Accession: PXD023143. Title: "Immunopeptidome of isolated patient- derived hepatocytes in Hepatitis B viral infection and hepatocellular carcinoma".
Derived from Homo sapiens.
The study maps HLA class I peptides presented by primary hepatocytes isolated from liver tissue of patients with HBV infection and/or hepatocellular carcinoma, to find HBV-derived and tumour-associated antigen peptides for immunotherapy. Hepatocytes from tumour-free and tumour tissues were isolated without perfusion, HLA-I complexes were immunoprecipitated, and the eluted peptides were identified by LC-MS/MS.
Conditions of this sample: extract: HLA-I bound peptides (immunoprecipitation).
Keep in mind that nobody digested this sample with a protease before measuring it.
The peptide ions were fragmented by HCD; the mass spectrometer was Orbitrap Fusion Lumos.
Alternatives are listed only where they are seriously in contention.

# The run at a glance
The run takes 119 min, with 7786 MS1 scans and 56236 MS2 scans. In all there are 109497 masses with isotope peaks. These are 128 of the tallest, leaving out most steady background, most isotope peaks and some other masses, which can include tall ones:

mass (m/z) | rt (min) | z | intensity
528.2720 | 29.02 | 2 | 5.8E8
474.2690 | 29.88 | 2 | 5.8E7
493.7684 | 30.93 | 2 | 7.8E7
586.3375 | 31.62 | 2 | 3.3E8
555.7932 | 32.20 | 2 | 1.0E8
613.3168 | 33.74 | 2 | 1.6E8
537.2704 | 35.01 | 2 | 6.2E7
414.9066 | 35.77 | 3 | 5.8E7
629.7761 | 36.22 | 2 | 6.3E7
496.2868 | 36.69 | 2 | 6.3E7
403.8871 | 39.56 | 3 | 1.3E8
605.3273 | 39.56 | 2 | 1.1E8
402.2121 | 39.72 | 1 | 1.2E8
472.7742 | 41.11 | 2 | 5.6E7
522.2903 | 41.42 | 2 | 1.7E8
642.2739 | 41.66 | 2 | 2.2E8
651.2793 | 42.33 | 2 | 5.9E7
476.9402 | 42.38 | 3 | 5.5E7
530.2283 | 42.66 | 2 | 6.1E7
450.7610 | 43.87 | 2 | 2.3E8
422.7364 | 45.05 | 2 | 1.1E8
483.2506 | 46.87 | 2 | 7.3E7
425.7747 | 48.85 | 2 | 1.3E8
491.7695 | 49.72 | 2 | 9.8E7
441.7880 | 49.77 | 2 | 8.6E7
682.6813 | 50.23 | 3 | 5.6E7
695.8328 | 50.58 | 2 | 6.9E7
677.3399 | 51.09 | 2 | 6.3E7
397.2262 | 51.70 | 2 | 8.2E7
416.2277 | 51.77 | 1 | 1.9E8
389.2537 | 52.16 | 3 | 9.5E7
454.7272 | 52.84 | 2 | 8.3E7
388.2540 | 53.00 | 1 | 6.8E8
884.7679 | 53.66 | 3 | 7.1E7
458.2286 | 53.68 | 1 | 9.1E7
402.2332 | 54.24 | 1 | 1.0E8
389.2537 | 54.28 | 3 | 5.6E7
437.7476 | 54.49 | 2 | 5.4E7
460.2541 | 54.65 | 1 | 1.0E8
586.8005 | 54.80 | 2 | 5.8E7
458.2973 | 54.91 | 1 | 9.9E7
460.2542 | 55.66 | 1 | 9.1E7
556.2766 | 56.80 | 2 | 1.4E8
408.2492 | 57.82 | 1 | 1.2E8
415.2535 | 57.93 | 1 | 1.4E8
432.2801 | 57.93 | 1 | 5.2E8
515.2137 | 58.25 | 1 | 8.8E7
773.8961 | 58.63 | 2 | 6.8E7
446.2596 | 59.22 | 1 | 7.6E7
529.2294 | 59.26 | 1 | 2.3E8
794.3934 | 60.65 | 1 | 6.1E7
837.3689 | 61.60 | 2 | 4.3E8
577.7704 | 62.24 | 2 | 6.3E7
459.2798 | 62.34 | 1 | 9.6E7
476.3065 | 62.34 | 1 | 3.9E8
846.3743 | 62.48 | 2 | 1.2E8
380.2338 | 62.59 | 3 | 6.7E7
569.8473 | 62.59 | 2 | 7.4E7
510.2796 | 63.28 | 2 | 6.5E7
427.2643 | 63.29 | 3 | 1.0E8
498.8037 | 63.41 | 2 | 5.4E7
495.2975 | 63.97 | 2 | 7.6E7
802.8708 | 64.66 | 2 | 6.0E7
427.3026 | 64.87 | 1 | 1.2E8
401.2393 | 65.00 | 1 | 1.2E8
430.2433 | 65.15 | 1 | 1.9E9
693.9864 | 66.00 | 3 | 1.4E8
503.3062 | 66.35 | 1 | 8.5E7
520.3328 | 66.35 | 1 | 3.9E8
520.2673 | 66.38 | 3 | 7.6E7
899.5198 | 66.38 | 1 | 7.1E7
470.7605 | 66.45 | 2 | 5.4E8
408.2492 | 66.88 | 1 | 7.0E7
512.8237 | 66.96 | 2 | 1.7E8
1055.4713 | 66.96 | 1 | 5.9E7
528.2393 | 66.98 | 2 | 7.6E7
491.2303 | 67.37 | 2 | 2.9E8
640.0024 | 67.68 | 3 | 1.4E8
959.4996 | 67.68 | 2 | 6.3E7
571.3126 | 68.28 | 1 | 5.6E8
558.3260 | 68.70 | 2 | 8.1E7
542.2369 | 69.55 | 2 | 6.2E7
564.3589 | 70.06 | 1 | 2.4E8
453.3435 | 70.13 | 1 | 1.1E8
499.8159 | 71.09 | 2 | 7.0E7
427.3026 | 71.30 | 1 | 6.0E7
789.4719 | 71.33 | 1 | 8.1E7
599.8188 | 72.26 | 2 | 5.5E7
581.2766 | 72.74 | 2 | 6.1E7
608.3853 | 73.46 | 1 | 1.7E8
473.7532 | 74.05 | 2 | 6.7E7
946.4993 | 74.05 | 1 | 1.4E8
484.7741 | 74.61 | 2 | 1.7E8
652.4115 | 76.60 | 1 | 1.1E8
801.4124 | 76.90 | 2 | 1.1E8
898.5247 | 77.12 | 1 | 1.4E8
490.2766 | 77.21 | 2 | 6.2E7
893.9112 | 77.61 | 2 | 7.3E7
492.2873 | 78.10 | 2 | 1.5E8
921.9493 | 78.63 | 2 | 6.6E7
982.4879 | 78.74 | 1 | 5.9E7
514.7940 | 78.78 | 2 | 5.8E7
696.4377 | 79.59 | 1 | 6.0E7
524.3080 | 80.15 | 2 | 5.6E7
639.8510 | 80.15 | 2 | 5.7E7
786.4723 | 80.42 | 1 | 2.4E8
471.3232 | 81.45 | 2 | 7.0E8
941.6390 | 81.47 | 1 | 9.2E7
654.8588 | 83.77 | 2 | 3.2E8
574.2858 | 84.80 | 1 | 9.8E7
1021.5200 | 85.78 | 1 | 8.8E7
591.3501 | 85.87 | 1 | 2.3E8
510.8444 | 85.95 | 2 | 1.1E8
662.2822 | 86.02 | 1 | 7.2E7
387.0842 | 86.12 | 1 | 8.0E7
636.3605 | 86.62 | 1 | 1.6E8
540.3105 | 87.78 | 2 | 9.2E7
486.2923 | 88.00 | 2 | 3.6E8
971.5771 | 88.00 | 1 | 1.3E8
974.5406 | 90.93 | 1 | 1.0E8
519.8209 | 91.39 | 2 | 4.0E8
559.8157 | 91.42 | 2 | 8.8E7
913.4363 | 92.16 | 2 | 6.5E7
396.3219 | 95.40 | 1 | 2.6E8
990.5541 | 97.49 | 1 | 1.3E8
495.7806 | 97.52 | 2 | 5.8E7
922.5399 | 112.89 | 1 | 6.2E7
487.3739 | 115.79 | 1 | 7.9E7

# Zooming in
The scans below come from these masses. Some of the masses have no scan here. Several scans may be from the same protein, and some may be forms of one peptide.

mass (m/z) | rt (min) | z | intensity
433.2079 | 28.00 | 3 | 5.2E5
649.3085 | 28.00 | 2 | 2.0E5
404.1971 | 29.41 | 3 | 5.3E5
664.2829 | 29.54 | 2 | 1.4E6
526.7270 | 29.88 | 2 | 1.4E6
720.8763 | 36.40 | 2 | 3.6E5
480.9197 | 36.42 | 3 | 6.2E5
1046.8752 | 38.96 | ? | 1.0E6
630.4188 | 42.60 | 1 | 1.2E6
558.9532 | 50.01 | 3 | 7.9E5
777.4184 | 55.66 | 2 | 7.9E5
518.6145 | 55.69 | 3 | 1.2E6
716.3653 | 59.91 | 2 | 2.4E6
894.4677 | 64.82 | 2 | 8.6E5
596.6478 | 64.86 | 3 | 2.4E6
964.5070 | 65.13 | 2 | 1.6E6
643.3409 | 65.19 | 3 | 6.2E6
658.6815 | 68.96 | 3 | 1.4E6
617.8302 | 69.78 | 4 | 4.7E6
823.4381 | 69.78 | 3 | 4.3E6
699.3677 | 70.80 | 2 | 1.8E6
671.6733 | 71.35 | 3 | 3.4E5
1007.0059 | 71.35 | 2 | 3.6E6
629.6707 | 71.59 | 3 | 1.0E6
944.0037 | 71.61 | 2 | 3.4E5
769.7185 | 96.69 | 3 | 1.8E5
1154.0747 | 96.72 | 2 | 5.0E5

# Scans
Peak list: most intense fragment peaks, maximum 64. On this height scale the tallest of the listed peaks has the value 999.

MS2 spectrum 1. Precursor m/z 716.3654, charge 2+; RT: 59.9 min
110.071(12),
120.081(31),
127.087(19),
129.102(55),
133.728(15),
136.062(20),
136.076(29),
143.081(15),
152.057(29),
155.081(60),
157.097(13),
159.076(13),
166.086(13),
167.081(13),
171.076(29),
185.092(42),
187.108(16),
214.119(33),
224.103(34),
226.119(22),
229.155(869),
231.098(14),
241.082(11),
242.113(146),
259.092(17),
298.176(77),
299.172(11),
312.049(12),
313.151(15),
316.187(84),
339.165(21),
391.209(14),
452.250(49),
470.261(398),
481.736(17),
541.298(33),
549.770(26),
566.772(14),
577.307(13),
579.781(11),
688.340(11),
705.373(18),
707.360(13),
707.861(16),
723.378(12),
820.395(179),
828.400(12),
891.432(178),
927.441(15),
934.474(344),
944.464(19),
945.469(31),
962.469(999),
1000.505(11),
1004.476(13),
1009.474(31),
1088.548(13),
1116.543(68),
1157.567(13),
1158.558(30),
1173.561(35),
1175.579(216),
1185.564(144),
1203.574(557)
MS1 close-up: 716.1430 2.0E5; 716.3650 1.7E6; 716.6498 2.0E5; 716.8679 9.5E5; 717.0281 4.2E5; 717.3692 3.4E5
Identified fragments:
229.16 → y2
316.19 → y3
470.26 → y5
541.30 → y6
391.21 → b3
577.31 → b5
705.37 → b6
820.40 → b7
891.43 → b8
962.47 → b9
481.74 → b9++
1116.54 → b11
1203.57 → b12
298.18 → y3-H2O
452.25 → y5-H2O
688.34 → b6-NH3
944.46 → b9-H2O
549.77 → b11-H2O++
1185.56 → b12-H2O
934.47 → a9
1088.55 → a11
1175.58 → a12
707.36 → precursor-H2O++
127.09 → internal PG-CO
143.08 → internal AA
155.08 → internal PG
157.10 → internal SP-CO
167.08 → internal SP-H2O
185.09 → internal SP
187.11 → internal VS
224.10 → internal PGS-H2O
226.12 → internal APG
242.11 → internal PGS
313.15 → internal APGS
339.17 → internal PGSP
120.08 → imm(F)
707.86 → precursor-H2O++ M+1
Top hit: SFRVSQDAAPGSPL
Estimated probability: 0.99

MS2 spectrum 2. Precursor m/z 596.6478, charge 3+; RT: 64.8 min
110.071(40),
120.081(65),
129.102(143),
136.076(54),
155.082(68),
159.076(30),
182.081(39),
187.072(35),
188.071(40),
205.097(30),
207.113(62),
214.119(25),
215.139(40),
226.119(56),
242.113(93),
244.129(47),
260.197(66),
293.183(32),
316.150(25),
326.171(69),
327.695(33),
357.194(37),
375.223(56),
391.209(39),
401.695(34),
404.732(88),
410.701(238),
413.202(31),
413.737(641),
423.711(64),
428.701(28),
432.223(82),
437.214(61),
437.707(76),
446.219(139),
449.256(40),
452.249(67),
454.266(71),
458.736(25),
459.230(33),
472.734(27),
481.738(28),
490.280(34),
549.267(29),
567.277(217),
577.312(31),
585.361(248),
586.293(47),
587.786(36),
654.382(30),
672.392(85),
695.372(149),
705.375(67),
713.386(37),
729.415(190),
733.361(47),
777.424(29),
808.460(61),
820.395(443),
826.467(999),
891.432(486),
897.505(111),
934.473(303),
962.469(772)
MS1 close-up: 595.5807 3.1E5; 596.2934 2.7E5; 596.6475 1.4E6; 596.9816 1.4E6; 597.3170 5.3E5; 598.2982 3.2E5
Compared with scan 1, the neutral mass is about 356.21 Da heavier. Recurring here: scan 1's b3, b5, b6, b7, b8, b9 and b9++. Shifted by that mass: that scan's y2 to 585.36 (y5 here), y3 to 672.39 (y6 here), y5 to 826.47 (y8 here), y6 to 897.51 (y9 here).
Identified fragments:
260.20 → y2
375.22 → y3
585.36 → y5
293.18 → y5++
672.39 → y6
729.42 → y7
826.47 → y8
413.74 → y8++
897.51 → y9
449.26 → y9++
777.42 → y15++
391.21 → b3
490.28 → b4
577.31 → b5
705.38 → b6
820.40 → b7
410.70 → b7++
891.43 → b8
446.22 → b8++
962.47 → b9
481.74 → b9++
654.38 → y6-H2O
327.70 → y6-H2O++
808.46 → y8-H2O
404.73 → y8-H2O++
401.70 → b7-H2O++
437.21 → b8-H2O++
437.71 → b8-NH3++
472.73 → b9-H2O++
207.11 → a2
934.47 → a9
155.08 → internal PG
159.08 → internal DA-CO
187.07 → internal DA
226.12 → internal APG
242.11 → internal PGS
244.13 → internal DK
326.17 → internal PLD
413.20 → internal SPLD
452.25 → internal PGSPL
454.27 → internal PLDK
567.28 → internal PGSPLD
120.08 → imm(F)
Top hit: SFRVSQDAAPGSPLDKL
Estimated probability: 0.99

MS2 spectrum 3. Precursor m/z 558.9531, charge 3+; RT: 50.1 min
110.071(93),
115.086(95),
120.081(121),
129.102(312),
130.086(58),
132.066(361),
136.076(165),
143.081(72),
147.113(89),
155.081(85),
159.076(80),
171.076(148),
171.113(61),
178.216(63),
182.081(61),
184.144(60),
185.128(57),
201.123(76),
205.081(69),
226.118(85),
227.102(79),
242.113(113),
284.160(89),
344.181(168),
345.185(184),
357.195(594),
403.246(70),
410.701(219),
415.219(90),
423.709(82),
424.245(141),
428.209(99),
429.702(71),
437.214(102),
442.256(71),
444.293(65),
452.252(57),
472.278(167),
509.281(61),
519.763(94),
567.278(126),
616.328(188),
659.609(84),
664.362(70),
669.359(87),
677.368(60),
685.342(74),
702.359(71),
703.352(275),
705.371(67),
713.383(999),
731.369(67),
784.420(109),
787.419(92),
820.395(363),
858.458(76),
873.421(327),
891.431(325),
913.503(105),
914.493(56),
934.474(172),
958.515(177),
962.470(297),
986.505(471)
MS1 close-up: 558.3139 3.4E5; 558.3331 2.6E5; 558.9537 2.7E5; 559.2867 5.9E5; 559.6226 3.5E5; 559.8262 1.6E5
Relative to scan 2, this peptide measures about 113.08 Da lighter. The peaks in common include scan 2's b6, b7, b7++, b8 and b9. Moved by the same mass, divided by the ion's charge: scan 2's y2 to 147.11 (y1 here), y5 to 472.28 (y4 here), y7 to 616.33 (y6 here), y8 to 713.38 (y7 here), y8++ to 357.20 (y7++ here).
Identified fragments:
147.11 → y1
472.28 → y4
616.33 → y6
713.38 → y7
357.20 → y7++
784.42 → y8
705.37 → b6
820.40 → b7
410.70 → b7++
891.43 → b8
962.47 → b9
129.10 → y1-H2O
130.09 → y1-NH3
344.18 → b6-H2O++
873.42 → b8-H2O
437.21 → b8-H2O++
677.37 → a6
934.47 → a9
115.09 → internal AA-CO
143.08 → internal AA
155.08 → internal PG
226.12 → internal APG
242.11 → internal PGS
403.25 → internal FRV
452.25 → internal PGSPL
567.28 → internal PGSPLD
120.08 → imm(F)
Top hit: SFRVSQDAAPGSPLDK
Estimated probability: 0.90

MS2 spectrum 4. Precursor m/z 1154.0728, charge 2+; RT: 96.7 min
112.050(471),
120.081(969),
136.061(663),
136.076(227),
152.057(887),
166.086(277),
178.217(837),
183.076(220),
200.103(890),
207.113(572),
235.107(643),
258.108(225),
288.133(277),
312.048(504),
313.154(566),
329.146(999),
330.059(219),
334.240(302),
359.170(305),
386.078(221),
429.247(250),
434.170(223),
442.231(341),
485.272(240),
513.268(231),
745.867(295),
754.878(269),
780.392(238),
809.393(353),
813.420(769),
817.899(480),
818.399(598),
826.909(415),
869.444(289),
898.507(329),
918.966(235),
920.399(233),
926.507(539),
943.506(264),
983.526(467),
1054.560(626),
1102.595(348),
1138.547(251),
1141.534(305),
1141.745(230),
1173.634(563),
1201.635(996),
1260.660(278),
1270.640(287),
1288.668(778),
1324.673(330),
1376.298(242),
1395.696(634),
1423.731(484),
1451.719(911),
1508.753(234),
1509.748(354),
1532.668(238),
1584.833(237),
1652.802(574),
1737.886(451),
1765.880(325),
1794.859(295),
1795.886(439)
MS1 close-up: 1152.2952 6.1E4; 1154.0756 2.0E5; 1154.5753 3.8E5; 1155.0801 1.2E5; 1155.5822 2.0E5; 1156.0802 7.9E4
Identified fragments:
166.09 → y1
313.15 → y2
1737.89 → y17
869.44 → y17++
1794.86 → y18
200.10 → b2
329.15 → b3
442.23 → b4
513.27 → b5
813.42 → b8
926.51 → b9
983.53 → b10
1054.56 → b11
1201.64 → b12
1288.67 → b13
1451.72 → b14
1508.75 → b15
754.88 → b15++
1652.80 → b17
826.91 → b17++
1765.88 → b18
918.97 → b19++
183.08 → b2-NH3
1270.64 → b13-H2O
745.87 → b15-H2O++
817.90 → b17-H2O++
818.40 → b17-NH3++
485.27 → a5
898.51 → a9
1173.63 → a12
1423.73 → a14
207.11 → internal FS-CO
235.11 → internal FS
258.11 → internal QE
120.08 → imm(F)
136.08 → imm(Y)
1509.75 → b15 M+1
Top hit: AQELAGSRIGAFSYGSGLAASFF
Estimated probability: 0.99

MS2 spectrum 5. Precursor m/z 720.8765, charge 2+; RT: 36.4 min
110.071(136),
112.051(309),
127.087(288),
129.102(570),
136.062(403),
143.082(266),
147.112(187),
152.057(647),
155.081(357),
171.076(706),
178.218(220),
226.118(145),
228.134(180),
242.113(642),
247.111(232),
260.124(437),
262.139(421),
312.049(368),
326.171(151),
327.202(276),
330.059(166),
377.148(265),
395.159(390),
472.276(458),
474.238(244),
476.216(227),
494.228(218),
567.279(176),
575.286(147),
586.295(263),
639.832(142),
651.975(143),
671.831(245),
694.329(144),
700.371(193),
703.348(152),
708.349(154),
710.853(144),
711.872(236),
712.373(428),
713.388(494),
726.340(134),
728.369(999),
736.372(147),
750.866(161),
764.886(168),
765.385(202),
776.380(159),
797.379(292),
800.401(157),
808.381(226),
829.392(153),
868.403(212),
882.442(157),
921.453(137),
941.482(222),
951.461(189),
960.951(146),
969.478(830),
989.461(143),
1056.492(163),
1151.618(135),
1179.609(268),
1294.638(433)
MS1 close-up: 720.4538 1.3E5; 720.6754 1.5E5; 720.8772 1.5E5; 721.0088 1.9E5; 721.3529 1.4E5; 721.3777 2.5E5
Relative to scan 3, this peptide measures about 234.10 Da lighter. Shared peaks include scan 3's y1, y4 and y7. Shifted by that mass: that scan's b7 to 586.30 (b5 here), b9 to 728.37 (b7 here).
Identified fragments:
147.11 → y1
262.14 → y2
472.28 → y4
713.39 → y7
586.30 → b5
728.37 → b7
882.44 → b9
969.48 → b10
1179.61 → b12
1294.64 → b13
129.10 → y1-H2O
951.46 → b10-H2O
700.37 → a7
941.48 → a10
1151.62 → a12
711.87 → precursor-H2O++
226.12 → internal APG
242.11 → internal PGS
326.17 → internal PLD
567.28 → internal PGSPLD
Top hit: RVSQDAAPGSPLDK
Estimated probability: 0.90

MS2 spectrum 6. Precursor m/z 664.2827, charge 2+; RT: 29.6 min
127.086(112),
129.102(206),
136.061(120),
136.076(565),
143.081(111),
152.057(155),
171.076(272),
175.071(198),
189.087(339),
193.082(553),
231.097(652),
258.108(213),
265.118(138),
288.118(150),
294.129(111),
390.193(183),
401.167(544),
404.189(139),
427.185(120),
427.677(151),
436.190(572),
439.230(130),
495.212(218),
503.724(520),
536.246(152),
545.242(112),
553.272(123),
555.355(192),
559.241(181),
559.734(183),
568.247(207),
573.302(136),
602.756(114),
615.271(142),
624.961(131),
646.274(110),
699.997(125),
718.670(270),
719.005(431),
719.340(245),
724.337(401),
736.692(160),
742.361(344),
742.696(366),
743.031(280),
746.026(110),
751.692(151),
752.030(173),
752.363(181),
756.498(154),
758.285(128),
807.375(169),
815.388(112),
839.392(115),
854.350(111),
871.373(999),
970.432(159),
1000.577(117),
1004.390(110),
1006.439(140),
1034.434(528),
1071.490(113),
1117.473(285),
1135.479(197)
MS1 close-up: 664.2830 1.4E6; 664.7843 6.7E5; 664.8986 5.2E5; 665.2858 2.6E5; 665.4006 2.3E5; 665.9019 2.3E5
Identified fragments:
193.08 → y2
294.13 → y3
439.23 → b4
553.27 → b5
724.34 → b7
871.37 → b8
436.19 → b8++
1034.43 → b9
1135.48 → b10
568.25 → b10++
175.07 → y2-H2O
536.25 → b5-NH3
807.38 → b8-CH4SO
854.35 → b8-NH3
427.19 → b8-H2O++
427.68 → b8-NH3++
970.43 → b9-CH4SO
1071.49 → b10-CH4SO
1117.47 → b10-H2O
559.24 → b10-H2O++
559.73 → b10-NH3++
602.76 → b11-H2O++
1006.44 → a9
136.08 → imm(Y)
Top hit: LSTHNGNM(ox)YTSS
Estimated probability: 0.99

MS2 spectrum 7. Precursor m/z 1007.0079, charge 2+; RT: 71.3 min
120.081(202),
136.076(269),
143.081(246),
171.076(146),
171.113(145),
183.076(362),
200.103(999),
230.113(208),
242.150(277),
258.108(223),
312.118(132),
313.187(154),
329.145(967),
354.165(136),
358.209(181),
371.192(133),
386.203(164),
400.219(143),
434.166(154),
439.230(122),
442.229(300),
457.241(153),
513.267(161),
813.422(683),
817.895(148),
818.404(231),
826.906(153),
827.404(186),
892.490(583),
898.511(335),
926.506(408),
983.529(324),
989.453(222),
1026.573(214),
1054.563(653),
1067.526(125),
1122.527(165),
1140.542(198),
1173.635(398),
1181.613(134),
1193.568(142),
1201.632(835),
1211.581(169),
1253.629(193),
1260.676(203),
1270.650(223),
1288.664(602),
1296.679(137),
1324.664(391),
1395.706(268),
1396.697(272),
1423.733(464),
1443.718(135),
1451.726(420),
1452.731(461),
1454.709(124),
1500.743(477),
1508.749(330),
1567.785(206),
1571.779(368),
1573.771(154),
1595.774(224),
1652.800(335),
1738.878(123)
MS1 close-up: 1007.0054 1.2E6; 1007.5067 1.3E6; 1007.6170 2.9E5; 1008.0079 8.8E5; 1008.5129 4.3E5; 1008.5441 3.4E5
Relative to scan 4, this peptide measures about 294.13 Da lighter. The peaks in common include that scan's b10, b11, b12, b13, b14, b15, b17 and b17++. Shifted by that mass: that scan's y18 to 1500.74 (y16 here).
Identified fragments:
1443.72 → y15
1500.74 → y16
1571.78 → y17
200.10 → b2
329.15 → b3
442.23 → b4
513.27 → b5
813.42 → b8
926.51 → b9
983.53 → b10
1054.56 → b11
1201.63 → b12
1288.66 → b13
1451.73 → b14
1508.75 → b15
1595.77 → b16
1652.80 → b17
826.91 → b17++
230.11 → y3-H2O
400.22 → y5-H2O
183.08 → b2-NH3
312.12 → b3-NH3
1270.65 → b13-H2O
817.90 → b17-H2O++
898.51 → a9
1026.57 → a11
1173.64 → a12
1260.68 → a13
1423.73 → a14
1567.79 → a16
143.08 → internal AA
171.11 → internal IG
242.15 → internal LAG
258.11 → internal QE
313.19 → internal GLAA
371.19 → internal QEL
120.08 → imm(F)
136.08 → imm(Y)
818.40 → b17-H2O++ M+1
827.40 → b17++ M+1
1452.73 → b14 M+1
Top hit: AQELAGSRIGAFSYGSGLAAS
Estimated probability: 0.99

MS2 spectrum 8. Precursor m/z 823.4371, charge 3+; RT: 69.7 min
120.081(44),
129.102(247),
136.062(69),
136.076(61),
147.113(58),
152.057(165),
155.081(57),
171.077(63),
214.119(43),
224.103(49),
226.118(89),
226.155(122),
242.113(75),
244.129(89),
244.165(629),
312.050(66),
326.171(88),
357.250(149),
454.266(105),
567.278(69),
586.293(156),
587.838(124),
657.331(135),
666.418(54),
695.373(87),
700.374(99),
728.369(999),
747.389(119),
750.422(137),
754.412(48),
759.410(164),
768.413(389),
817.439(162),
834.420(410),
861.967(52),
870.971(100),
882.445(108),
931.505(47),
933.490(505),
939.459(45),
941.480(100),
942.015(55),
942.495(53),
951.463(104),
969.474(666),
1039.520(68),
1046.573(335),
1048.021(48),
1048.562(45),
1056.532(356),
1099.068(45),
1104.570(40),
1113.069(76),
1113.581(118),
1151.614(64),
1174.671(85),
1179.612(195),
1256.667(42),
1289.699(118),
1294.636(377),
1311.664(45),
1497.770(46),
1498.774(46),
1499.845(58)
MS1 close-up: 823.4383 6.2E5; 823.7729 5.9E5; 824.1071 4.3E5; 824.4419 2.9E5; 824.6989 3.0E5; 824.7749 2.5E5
Compared with scan 5, the neutral mass is about 1027.55 Da heavier. Recurring here: scan 5's b5, b7, b9, b10, b12, b13 and y1. Shifted by that mass: scan 5's y2 to 1289.70 (y12 here), y4 to 1499.85 (y14 here).
Identified fragments:
147.11 → y1
244.17 → y2
357.25 → y3
747.39 → y7
834.42 → y8
933.49 → y9
1046.57 → y10
1174.67 → y11
587.84 → y11++
1289.70 → y12
1499.85 → y14
750.42 → y14++
870.97 → y17++
942.02 → y19++
586.29 → b5
657.33 → b6
728.37 → b7
882.45 → b9
969.47 → b10
1179.61 → b12
1294.64 → b13
768.41 → b15++
1056.53 → b21++
1113.07 → b22++
129.10 → y1-H2O
226.16 → y2-H2O
454.27 → y4-H2O
861.97 → y17-H2O++
120.08 → b2-NH3++
951.46 → b10-H2O
759.41 → b15-H2O++
1048.02 → b21-NH3++
1104.57 → b22-NH3++
700.37 → a7
941.48 → a10
1151.61 → a12
817.44 → precursor-H2O+++
155.08 → internal PG
224.10 → internal PGS-H2O
226.12 → internal APG
242.11 → internal PGS
244.13 → internal DK
326.17 → internal PLD
567.28 → internal PGSPLD
666.42 → internal PLDKLV
Top hit: RVSQDAAPGSPLDKLVSSTSDLPK
Estimated probability: 0.99

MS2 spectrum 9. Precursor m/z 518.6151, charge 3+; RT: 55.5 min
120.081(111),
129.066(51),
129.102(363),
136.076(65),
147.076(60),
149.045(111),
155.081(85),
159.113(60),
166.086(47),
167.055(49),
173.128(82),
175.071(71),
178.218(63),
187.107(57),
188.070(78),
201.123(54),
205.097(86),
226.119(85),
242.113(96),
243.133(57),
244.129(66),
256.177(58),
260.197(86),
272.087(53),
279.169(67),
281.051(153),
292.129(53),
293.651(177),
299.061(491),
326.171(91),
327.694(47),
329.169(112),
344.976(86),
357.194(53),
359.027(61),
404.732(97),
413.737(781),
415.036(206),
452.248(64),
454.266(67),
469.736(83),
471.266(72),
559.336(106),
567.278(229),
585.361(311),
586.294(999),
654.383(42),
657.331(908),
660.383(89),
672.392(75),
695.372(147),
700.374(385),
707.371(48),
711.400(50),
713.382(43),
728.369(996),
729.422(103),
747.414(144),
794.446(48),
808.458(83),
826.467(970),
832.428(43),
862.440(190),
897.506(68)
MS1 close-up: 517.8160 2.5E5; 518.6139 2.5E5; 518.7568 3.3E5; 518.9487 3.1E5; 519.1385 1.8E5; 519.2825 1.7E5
Against scan 5, this peptide measures about 113.09 Da heavier. Recurring here: scan 5's b5 and b7. Shifted by that mass: scan 5's y1 to 260.20 (y2 here), y4 to 585.36 (y5 here), y7 to 826.47 (y8 here).
Identified fragments:
260.20 → y2
585.36 → y5
672.39 → y6
826.47 → y8
413.74 → y8++
897.51 → y9
256.18 → b2
471.27 → b4
586.29 → b5
293.65 → b5++
657.33 → b6
329.17 → b6++
728.37 → b7
654.38 → y6-H2O
327.69 → y6-H2O++
711.40 → y7-H2O
808.46 → y8-H2O
404.73 → y8-H2O++
120.08 → b2-NH3++
700.37 → a7
155.08 → internal PG
159.11 → internal VS-CO
187.11 → internal VS
226.12 → internal APG
242.11 → internal PGS
244.13 → internal DK
326.17 → internal PLD
452.25 → internal PGSPL
454.27 → internal PLDK
567.28 → internal PGSPLD
Top hit: RVSQDAAPGSPLDKL
Estimated probability: 0.99

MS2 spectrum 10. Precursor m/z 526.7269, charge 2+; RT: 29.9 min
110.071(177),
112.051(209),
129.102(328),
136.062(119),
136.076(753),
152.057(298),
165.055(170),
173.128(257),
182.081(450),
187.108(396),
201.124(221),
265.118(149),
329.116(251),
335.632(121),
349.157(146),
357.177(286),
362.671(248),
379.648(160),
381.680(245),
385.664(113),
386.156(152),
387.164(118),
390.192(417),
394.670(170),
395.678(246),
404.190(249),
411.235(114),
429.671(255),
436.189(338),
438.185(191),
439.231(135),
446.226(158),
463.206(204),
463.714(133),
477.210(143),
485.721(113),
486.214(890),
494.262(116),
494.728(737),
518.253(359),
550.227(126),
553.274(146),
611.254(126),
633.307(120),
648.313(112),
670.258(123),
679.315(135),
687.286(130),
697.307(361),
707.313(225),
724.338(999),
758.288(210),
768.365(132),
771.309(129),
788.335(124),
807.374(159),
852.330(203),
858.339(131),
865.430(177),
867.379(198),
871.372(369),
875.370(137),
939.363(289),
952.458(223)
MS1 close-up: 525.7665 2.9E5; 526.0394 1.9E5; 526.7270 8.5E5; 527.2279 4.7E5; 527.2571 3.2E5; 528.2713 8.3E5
Compared with scan 6, this peptide measures about 275.11 Da lighter. The peaks in common include that scan's b4, b5, b7, b8 and b8++.
Identified fragments:
182.08 → y1
329.12 → y2
852.33 → y7
939.36 → y8
201.12 → b2
439.23 → b4
553.27 → b5
724.34 → b7
362.67 → b7++
871.37 → b8
436.19 → b8++
265.12 → y2-CH4SO
550.23 → y5-CH4SO
687.29 → y6-CH4SO
788.34 → y7-CH4SO
875.37 → y8-CH4SO
707.31 → b7-NH3
807.37 → b8-CH4SO
173.13 → a2
411.24 → a4
494.73 → precursor-CH4SO++
110.07 → imm(H)
136.08 → imm(Y)
Top hit: LSTHNGNM(ox)Y
Estimated probability: 0.99

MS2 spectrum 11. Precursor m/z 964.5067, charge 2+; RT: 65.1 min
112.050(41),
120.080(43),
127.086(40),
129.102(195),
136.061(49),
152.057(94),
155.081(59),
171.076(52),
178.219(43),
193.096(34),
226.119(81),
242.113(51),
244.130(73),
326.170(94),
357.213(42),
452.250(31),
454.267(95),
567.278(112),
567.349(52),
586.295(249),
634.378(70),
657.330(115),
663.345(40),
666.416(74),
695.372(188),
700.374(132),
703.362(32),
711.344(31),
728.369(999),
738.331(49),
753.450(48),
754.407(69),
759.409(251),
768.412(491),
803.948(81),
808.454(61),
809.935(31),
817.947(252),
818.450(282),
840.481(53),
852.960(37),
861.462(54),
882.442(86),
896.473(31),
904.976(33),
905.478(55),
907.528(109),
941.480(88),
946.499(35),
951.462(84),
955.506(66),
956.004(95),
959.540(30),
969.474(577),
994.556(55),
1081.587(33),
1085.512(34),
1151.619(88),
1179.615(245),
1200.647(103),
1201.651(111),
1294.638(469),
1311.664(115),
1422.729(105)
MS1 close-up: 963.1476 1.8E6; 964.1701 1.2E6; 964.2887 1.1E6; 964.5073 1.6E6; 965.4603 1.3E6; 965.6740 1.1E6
Compared with scan 9, the neutral mass is about 374.18 Da heavier. Recurring here: scan 9's b5, b6 and b7. Shifted by that mass: scan 9's y2 to 634.38 (y6 here), y5 to 959.54 (y9 here), y8 to 1200.65 (y12 here).
Identified fragments:
634.38 → y6
959.54 → y9
1200.65 → y12
586.30 → b5
657.33 → b6
728.37 → b7
882.44 → b9
969.47 → b10
1179.62 → b12
1294.64 → b13
1422.73 → b14
768.41 → b15++
817.95 → b16++
861.46 → b17++
904.98 → b18++
663.35 → y14-NH3++
711.34 → b7-NH3
951.46 → b10-H2O
703.36 → b14-NH3++
759.41 → b15-H2O++
896.47 → b18-NH3++
700.37 → a7
941.48 → a10
1151.62 → a12
955.51 → precursor-H2O++
127.09 → internal PG-CO
155.08 → internal PG
226.12 → internal APG
242.11 → internal PGS
244.13 → internal DK
326.17 → internal PLD
357.21 → internal LDK
452.25 → internal PGSPL
454.27 → internal PLDK
567.28 → internal PGSPLD
567.35 → internal PLDKL
666.42 → internal PLDKLV
818.45 → b16++ M+1
905.48 → b18++ M+1
956.00 → precursor-H2O++ M+1
1201.65 → y12 M+1
Top hit: RVSQDAAPGSPLDKLVSST
Estimated probability: 0.99

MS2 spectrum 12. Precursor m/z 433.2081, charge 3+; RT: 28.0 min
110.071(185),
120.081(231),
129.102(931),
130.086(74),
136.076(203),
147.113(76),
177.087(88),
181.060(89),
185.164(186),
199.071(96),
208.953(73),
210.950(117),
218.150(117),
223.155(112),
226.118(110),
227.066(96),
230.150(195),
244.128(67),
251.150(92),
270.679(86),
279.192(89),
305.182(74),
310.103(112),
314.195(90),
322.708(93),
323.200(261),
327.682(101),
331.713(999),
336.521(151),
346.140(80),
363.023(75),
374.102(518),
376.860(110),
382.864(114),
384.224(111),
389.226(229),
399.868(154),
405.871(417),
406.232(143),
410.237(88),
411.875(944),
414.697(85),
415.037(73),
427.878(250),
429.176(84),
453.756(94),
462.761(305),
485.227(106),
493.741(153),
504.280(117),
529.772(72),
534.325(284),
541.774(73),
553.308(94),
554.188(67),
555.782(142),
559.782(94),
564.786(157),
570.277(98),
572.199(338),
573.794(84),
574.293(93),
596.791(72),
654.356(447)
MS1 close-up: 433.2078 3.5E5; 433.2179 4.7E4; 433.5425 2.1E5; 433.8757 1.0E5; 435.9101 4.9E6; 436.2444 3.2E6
Identified fragments:
177.09 → y2
305.18 → y3
406.23 → y4
534.33 → y5
331.71 → y6++
389.23 → y7++
462.76 → y8++
227.07 → b2
374.10 → b3
596.79 → b10++
322.71 → y6-H2O++
323.20 → y6-NH3++
453.76 → y8-H2O++
310.10 → b3-CH4SO
572.20 → b5-CH4SO
199.07 → a2
411.88 → precursor-CH4SO+++
120.08 → imm(F)
Top hit: (pyro)-QDM(ox)FDKKTKAS
Estimated probability: 0.99

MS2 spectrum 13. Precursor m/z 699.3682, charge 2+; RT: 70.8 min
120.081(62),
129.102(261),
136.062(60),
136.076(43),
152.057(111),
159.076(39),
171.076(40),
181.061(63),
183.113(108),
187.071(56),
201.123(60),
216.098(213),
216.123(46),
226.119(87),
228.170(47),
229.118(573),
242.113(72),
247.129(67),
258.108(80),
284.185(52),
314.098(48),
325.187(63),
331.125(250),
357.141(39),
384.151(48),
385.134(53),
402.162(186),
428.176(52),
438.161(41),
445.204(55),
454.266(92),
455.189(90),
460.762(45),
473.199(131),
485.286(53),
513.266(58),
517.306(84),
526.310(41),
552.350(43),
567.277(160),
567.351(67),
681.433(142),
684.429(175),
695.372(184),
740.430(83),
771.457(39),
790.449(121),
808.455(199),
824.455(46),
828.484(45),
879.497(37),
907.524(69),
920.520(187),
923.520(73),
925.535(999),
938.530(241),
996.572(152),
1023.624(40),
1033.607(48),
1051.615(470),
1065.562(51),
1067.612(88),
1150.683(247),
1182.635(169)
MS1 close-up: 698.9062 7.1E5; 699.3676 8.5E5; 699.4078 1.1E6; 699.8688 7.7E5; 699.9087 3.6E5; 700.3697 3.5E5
Identified fragments:
684.43 → y6
771.46 → y7
828.48 → y8
925.54 → y9
996.57 → y10
1067.61 → y11
1182.64 → y12
216.10 → b2
331.13 → b3
402.16 → b4
473.20 → b5
907.52 → y9-H2O
454.27 → y9-H2O++
314.10 → b3-NH3
384.15 → b4-H2O
385.13 → b4-NH3
455.19 → b5-H2O
445.20 → a5
226.12 → internal APG
242.11 → internal PGS
258.11 → internal DAA
567.28 → internal PGSPLD
567.35 → internal PLDKL
Top hit: SQDAAPGSPLDKLV
Estimated probability: 0.99
Apparently also in the isolation window: KVPQVSTPTLVEV/2 at m/z 698.91, with b2 228.17, y2 247.13, b5 552.35, b7 740.43, b9 938.53, b10 1051.62, b11 1150.68

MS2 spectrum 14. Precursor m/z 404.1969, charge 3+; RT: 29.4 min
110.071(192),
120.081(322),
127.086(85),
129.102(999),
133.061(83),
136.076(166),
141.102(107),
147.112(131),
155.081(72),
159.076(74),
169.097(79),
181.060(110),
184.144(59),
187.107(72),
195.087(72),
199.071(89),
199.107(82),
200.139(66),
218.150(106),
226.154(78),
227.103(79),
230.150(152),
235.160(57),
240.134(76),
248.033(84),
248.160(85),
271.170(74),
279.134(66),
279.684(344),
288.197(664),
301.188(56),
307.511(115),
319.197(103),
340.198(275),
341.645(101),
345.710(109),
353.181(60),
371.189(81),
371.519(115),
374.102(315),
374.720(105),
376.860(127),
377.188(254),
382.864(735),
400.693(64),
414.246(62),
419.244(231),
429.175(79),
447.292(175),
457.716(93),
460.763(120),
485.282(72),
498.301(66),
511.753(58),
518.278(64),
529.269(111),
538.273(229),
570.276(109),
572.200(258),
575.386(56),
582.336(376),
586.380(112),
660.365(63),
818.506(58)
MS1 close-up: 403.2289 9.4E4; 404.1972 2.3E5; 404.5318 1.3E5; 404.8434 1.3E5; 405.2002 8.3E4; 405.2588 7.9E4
Relative to scan 12, the neutral mass is about 87.03 Da lighter. Recurring here: scan 12's b3. Shifted by that mass, divided by the ion's charge: scan 12's y3 to 218.15 (y2 here), y4 to 319.20 (y3 here), y5 to 447.29 (y4 here), y6++ to 288.20 (y5++ here), y7++ to 345.71 (y6++ here).
Identified fragments:
218.15 → y2
319.20 → y3
447.29 → y4
575.39 → y5
288.20 → y5++
345.71 → y6++
419.24 → y7++
374.10 → b3
200.14 → y2-H2O
301.19 → y3-H2O
279.68 → y5-NH3++
572.20 → b5-CH4SO
199.07 → a2
382.86 → precursor-CH4SO+++
120.08 → imm(F)
Top hit: (pyro)-QDM(ox)FDKKTKA
Estimated probability: 0.99

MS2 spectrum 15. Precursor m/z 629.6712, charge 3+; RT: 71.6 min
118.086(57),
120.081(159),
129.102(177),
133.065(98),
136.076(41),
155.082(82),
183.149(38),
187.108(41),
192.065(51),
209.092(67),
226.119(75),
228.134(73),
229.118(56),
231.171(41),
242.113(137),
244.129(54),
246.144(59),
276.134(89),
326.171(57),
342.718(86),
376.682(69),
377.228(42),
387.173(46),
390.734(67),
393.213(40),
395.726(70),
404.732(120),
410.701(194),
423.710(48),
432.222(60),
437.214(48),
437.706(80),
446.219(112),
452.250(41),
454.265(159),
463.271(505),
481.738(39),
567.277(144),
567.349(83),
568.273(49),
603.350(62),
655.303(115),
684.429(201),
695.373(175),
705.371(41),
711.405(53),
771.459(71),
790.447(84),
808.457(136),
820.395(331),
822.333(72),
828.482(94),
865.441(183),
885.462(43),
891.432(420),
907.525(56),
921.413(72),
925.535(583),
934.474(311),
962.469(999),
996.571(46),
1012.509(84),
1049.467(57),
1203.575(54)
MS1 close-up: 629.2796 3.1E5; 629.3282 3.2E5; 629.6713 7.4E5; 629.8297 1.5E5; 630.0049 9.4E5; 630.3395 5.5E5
Relative to scan 2, this peptide measures about 99.07 Da heavier. Shared peaks include scan 2's b6, b7, b7++, b8, b8++, b9 and b9++. Shifted by that mass, divided by the ion's charge: scan 2's y5 to 684.43 (y6 here), y5++ to 342.72 (y6++ here), y6 to 771.46 (y7 here), y7 to 828.48 (y8 here), y8 to 925.54 (y9 here).
Identified fragments:
118.09 → y1
231.17 → y2
684.43 → y6
342.72 → y6++
771.46 → y7
828.48 → y8
925.54 → y9
463.27 → y9++
996.57 → y10
705.37 → b6
820.40 → b7
410.70 → b7++
891.43 → b8
446.22 → b8++
962.47 → b9
481.74 → b9++
1203.58 → b12
885.46 → b17++
377.23 → y7-H2O++
907.53 → y9-H2O
454.27 → y9-H2O++
437.21 → b8-H2O++
437.71 → b8-NH3++
934.47 → a9
155.08 → internal PG
187.11 → internal VS
226.12 → internal APG
229.12 → internal LD
242.11 → internal PGS
244.13 → internal DK
326.17 → internal PLD
452.25 → internal PGSPL
567.28 → internal PGSPLD
567.35 → internal PLDKL
120.08 → imm(F)
Top hit: SFRVSQDAAPGSPLDKLV
Estimated probability: 0.99
Apparently also in the isolation window: NKDPEAPIFQV/2 at m/z 629.33, with y2 246.14, y3 393.21, y5 603.35, b6 655.30, b8 865.44, b9 1012.51

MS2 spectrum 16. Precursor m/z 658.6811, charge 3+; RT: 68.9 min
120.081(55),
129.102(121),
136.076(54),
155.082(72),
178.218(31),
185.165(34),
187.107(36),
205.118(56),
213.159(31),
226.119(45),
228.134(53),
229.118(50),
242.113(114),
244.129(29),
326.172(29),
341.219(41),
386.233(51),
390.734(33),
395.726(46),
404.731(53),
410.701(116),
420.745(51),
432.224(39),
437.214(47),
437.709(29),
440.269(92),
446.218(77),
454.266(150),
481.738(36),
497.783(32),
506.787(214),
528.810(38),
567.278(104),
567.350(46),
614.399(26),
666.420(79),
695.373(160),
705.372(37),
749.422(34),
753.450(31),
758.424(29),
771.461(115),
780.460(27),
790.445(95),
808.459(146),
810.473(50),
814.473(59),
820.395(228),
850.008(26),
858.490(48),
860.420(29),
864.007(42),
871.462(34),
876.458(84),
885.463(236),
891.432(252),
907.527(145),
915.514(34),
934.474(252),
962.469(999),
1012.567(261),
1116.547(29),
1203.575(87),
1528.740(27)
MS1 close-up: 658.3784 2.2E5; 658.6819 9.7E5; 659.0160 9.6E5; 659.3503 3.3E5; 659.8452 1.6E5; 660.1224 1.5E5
Relative to scan 15, this peptide measures about 87.03 Da heavier. The peaks in common include that scan's b7, b7++, b8, b8++, b9, b9++, b12 and b17++. Shifted by that mass, divided by the ion's charge: that scan's y1 to 205.12 (y2 here), y6 to 771.46 (y7 here), y6++ to 386.23 (y7++ here), y7 to 858.49 (y8 here), y8 to 915.51 (y9 here).
Identified fragments:
205.12 → y2
771.46 → y7
386.23 → y7++
858.49 → y8
915.51 → y9
1012.57 → y10
506.79 → y10++
705.37 → b6
820.40 → b7
410.70 → b7++
891.43 → b8
446.22 → b8++
962.47 → b9
481.74 → b9++
1116.55 → b11
1203.58 → b12
1528.74 → b15
885.46 → b17++
187.11 → y2-H2O
753.45 → y7-H2O
420.75 → y8-H2O++
497.78 → y10-H2O++
437.21 → b8-H2O++
437.71 → b8-NH3++
876.46 → b17-H2O++
934.47 → a9
155.08 → internal PG
185.17 → internal LV-CO
213.16 → internal LV
226.12 → internal APG
229.12 → internal LD
242.11 → internal PGS
244.13 → internal DK
326.17 → internal PLD
454.27 → internal PLDK
567.28 → internal PGSPLD
567.35 → internal PLDKL
666.42 → internal PLDKLV
120.08 → imm(F)
Top hit: SFRVSQDAAPGSPLDKLVS
Estimated probability: 0.99

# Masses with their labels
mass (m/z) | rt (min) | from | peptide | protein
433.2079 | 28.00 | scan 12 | (pyro)-QDM(ox)FDKKTKAS | HMGCS2
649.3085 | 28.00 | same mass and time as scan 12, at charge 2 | (pyro)-QDM(ox)FDKKTKAS | HMGCS2
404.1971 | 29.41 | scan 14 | (pyro)-QDM(ox)FDKKTKA | HMGCS2
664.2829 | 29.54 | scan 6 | LSTHNGNM(ox)YTSS | HMGCS2
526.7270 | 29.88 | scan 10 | LSTHNGNM(ox)Y | HMGCS2
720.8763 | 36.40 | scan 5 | RVSQDAAPGSPLDK | HMGCS2
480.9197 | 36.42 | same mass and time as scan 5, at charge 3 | RVSQDAAPGSPLDK | HMGCS2
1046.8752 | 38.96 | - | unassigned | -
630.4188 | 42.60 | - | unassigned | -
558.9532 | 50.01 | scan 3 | SFRVSQDAAPGSPLDK | HMGCS2
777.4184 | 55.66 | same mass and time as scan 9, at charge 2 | RVSQDAAPGSPLDKL | HMGCS2
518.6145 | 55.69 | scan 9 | RVSQDAAPGSPLDKL | HMGCS2
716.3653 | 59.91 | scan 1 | SFRVSQDAAPGSPL | HMGCS2
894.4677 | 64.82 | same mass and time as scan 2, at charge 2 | SFRVSQDAAPGSPLDKL | HMGCS2
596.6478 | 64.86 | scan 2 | SFRVSQDAAPGSPLDKL | HMGCS2
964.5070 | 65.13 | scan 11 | RVSQDAAPGSPLDKLVSST | HMGCS2
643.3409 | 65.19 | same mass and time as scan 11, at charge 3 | RVSQDAAPGSPLDKLVSST | HMGCS2
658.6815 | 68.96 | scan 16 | SFRVSQDAAPGSPLDKLVS | HMGCS2
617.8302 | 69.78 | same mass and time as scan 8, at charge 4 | RVSQDAAPGSPLDKLVSSTSDLPK | HMGCS2
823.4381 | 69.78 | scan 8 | RVSQDAAPGSPLDKLVSSTSDLPK | HMGCS2
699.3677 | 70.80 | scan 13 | SQDAAPGSPLDKLV | HMGCS2
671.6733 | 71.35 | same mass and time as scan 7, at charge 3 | AQELAGSRIGAFSYGSGLAAS | HMGCS2
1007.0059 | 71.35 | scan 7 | AQELAGSRIGAFSYGSGLAAS | HMGCS2
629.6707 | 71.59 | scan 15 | SFRVSQDAAPGSPLDKLV | HMGCS2
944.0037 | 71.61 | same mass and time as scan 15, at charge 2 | SFRVSQDAAPGSPLDKLV | HMGCS2
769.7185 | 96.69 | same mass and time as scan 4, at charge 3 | AQELAGSRIGAFSYGSGLAASFF | HMGCS2
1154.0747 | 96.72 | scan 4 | AQELAGSRIGAFSYGSGLAASFF | HMGCS2

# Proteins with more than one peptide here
- Scans 1, 2, 3, 4, 5, 6, 7, 8, 9, 10, 11, 12, 13, 14, 15 and 16: 16 peptides of Hydroxymethylglutaryl-CoA synthase, mitochondrial (HMGCS2, P54868). These scans cover residues 361-371, 374-385 and 399-447 of its 508 residues.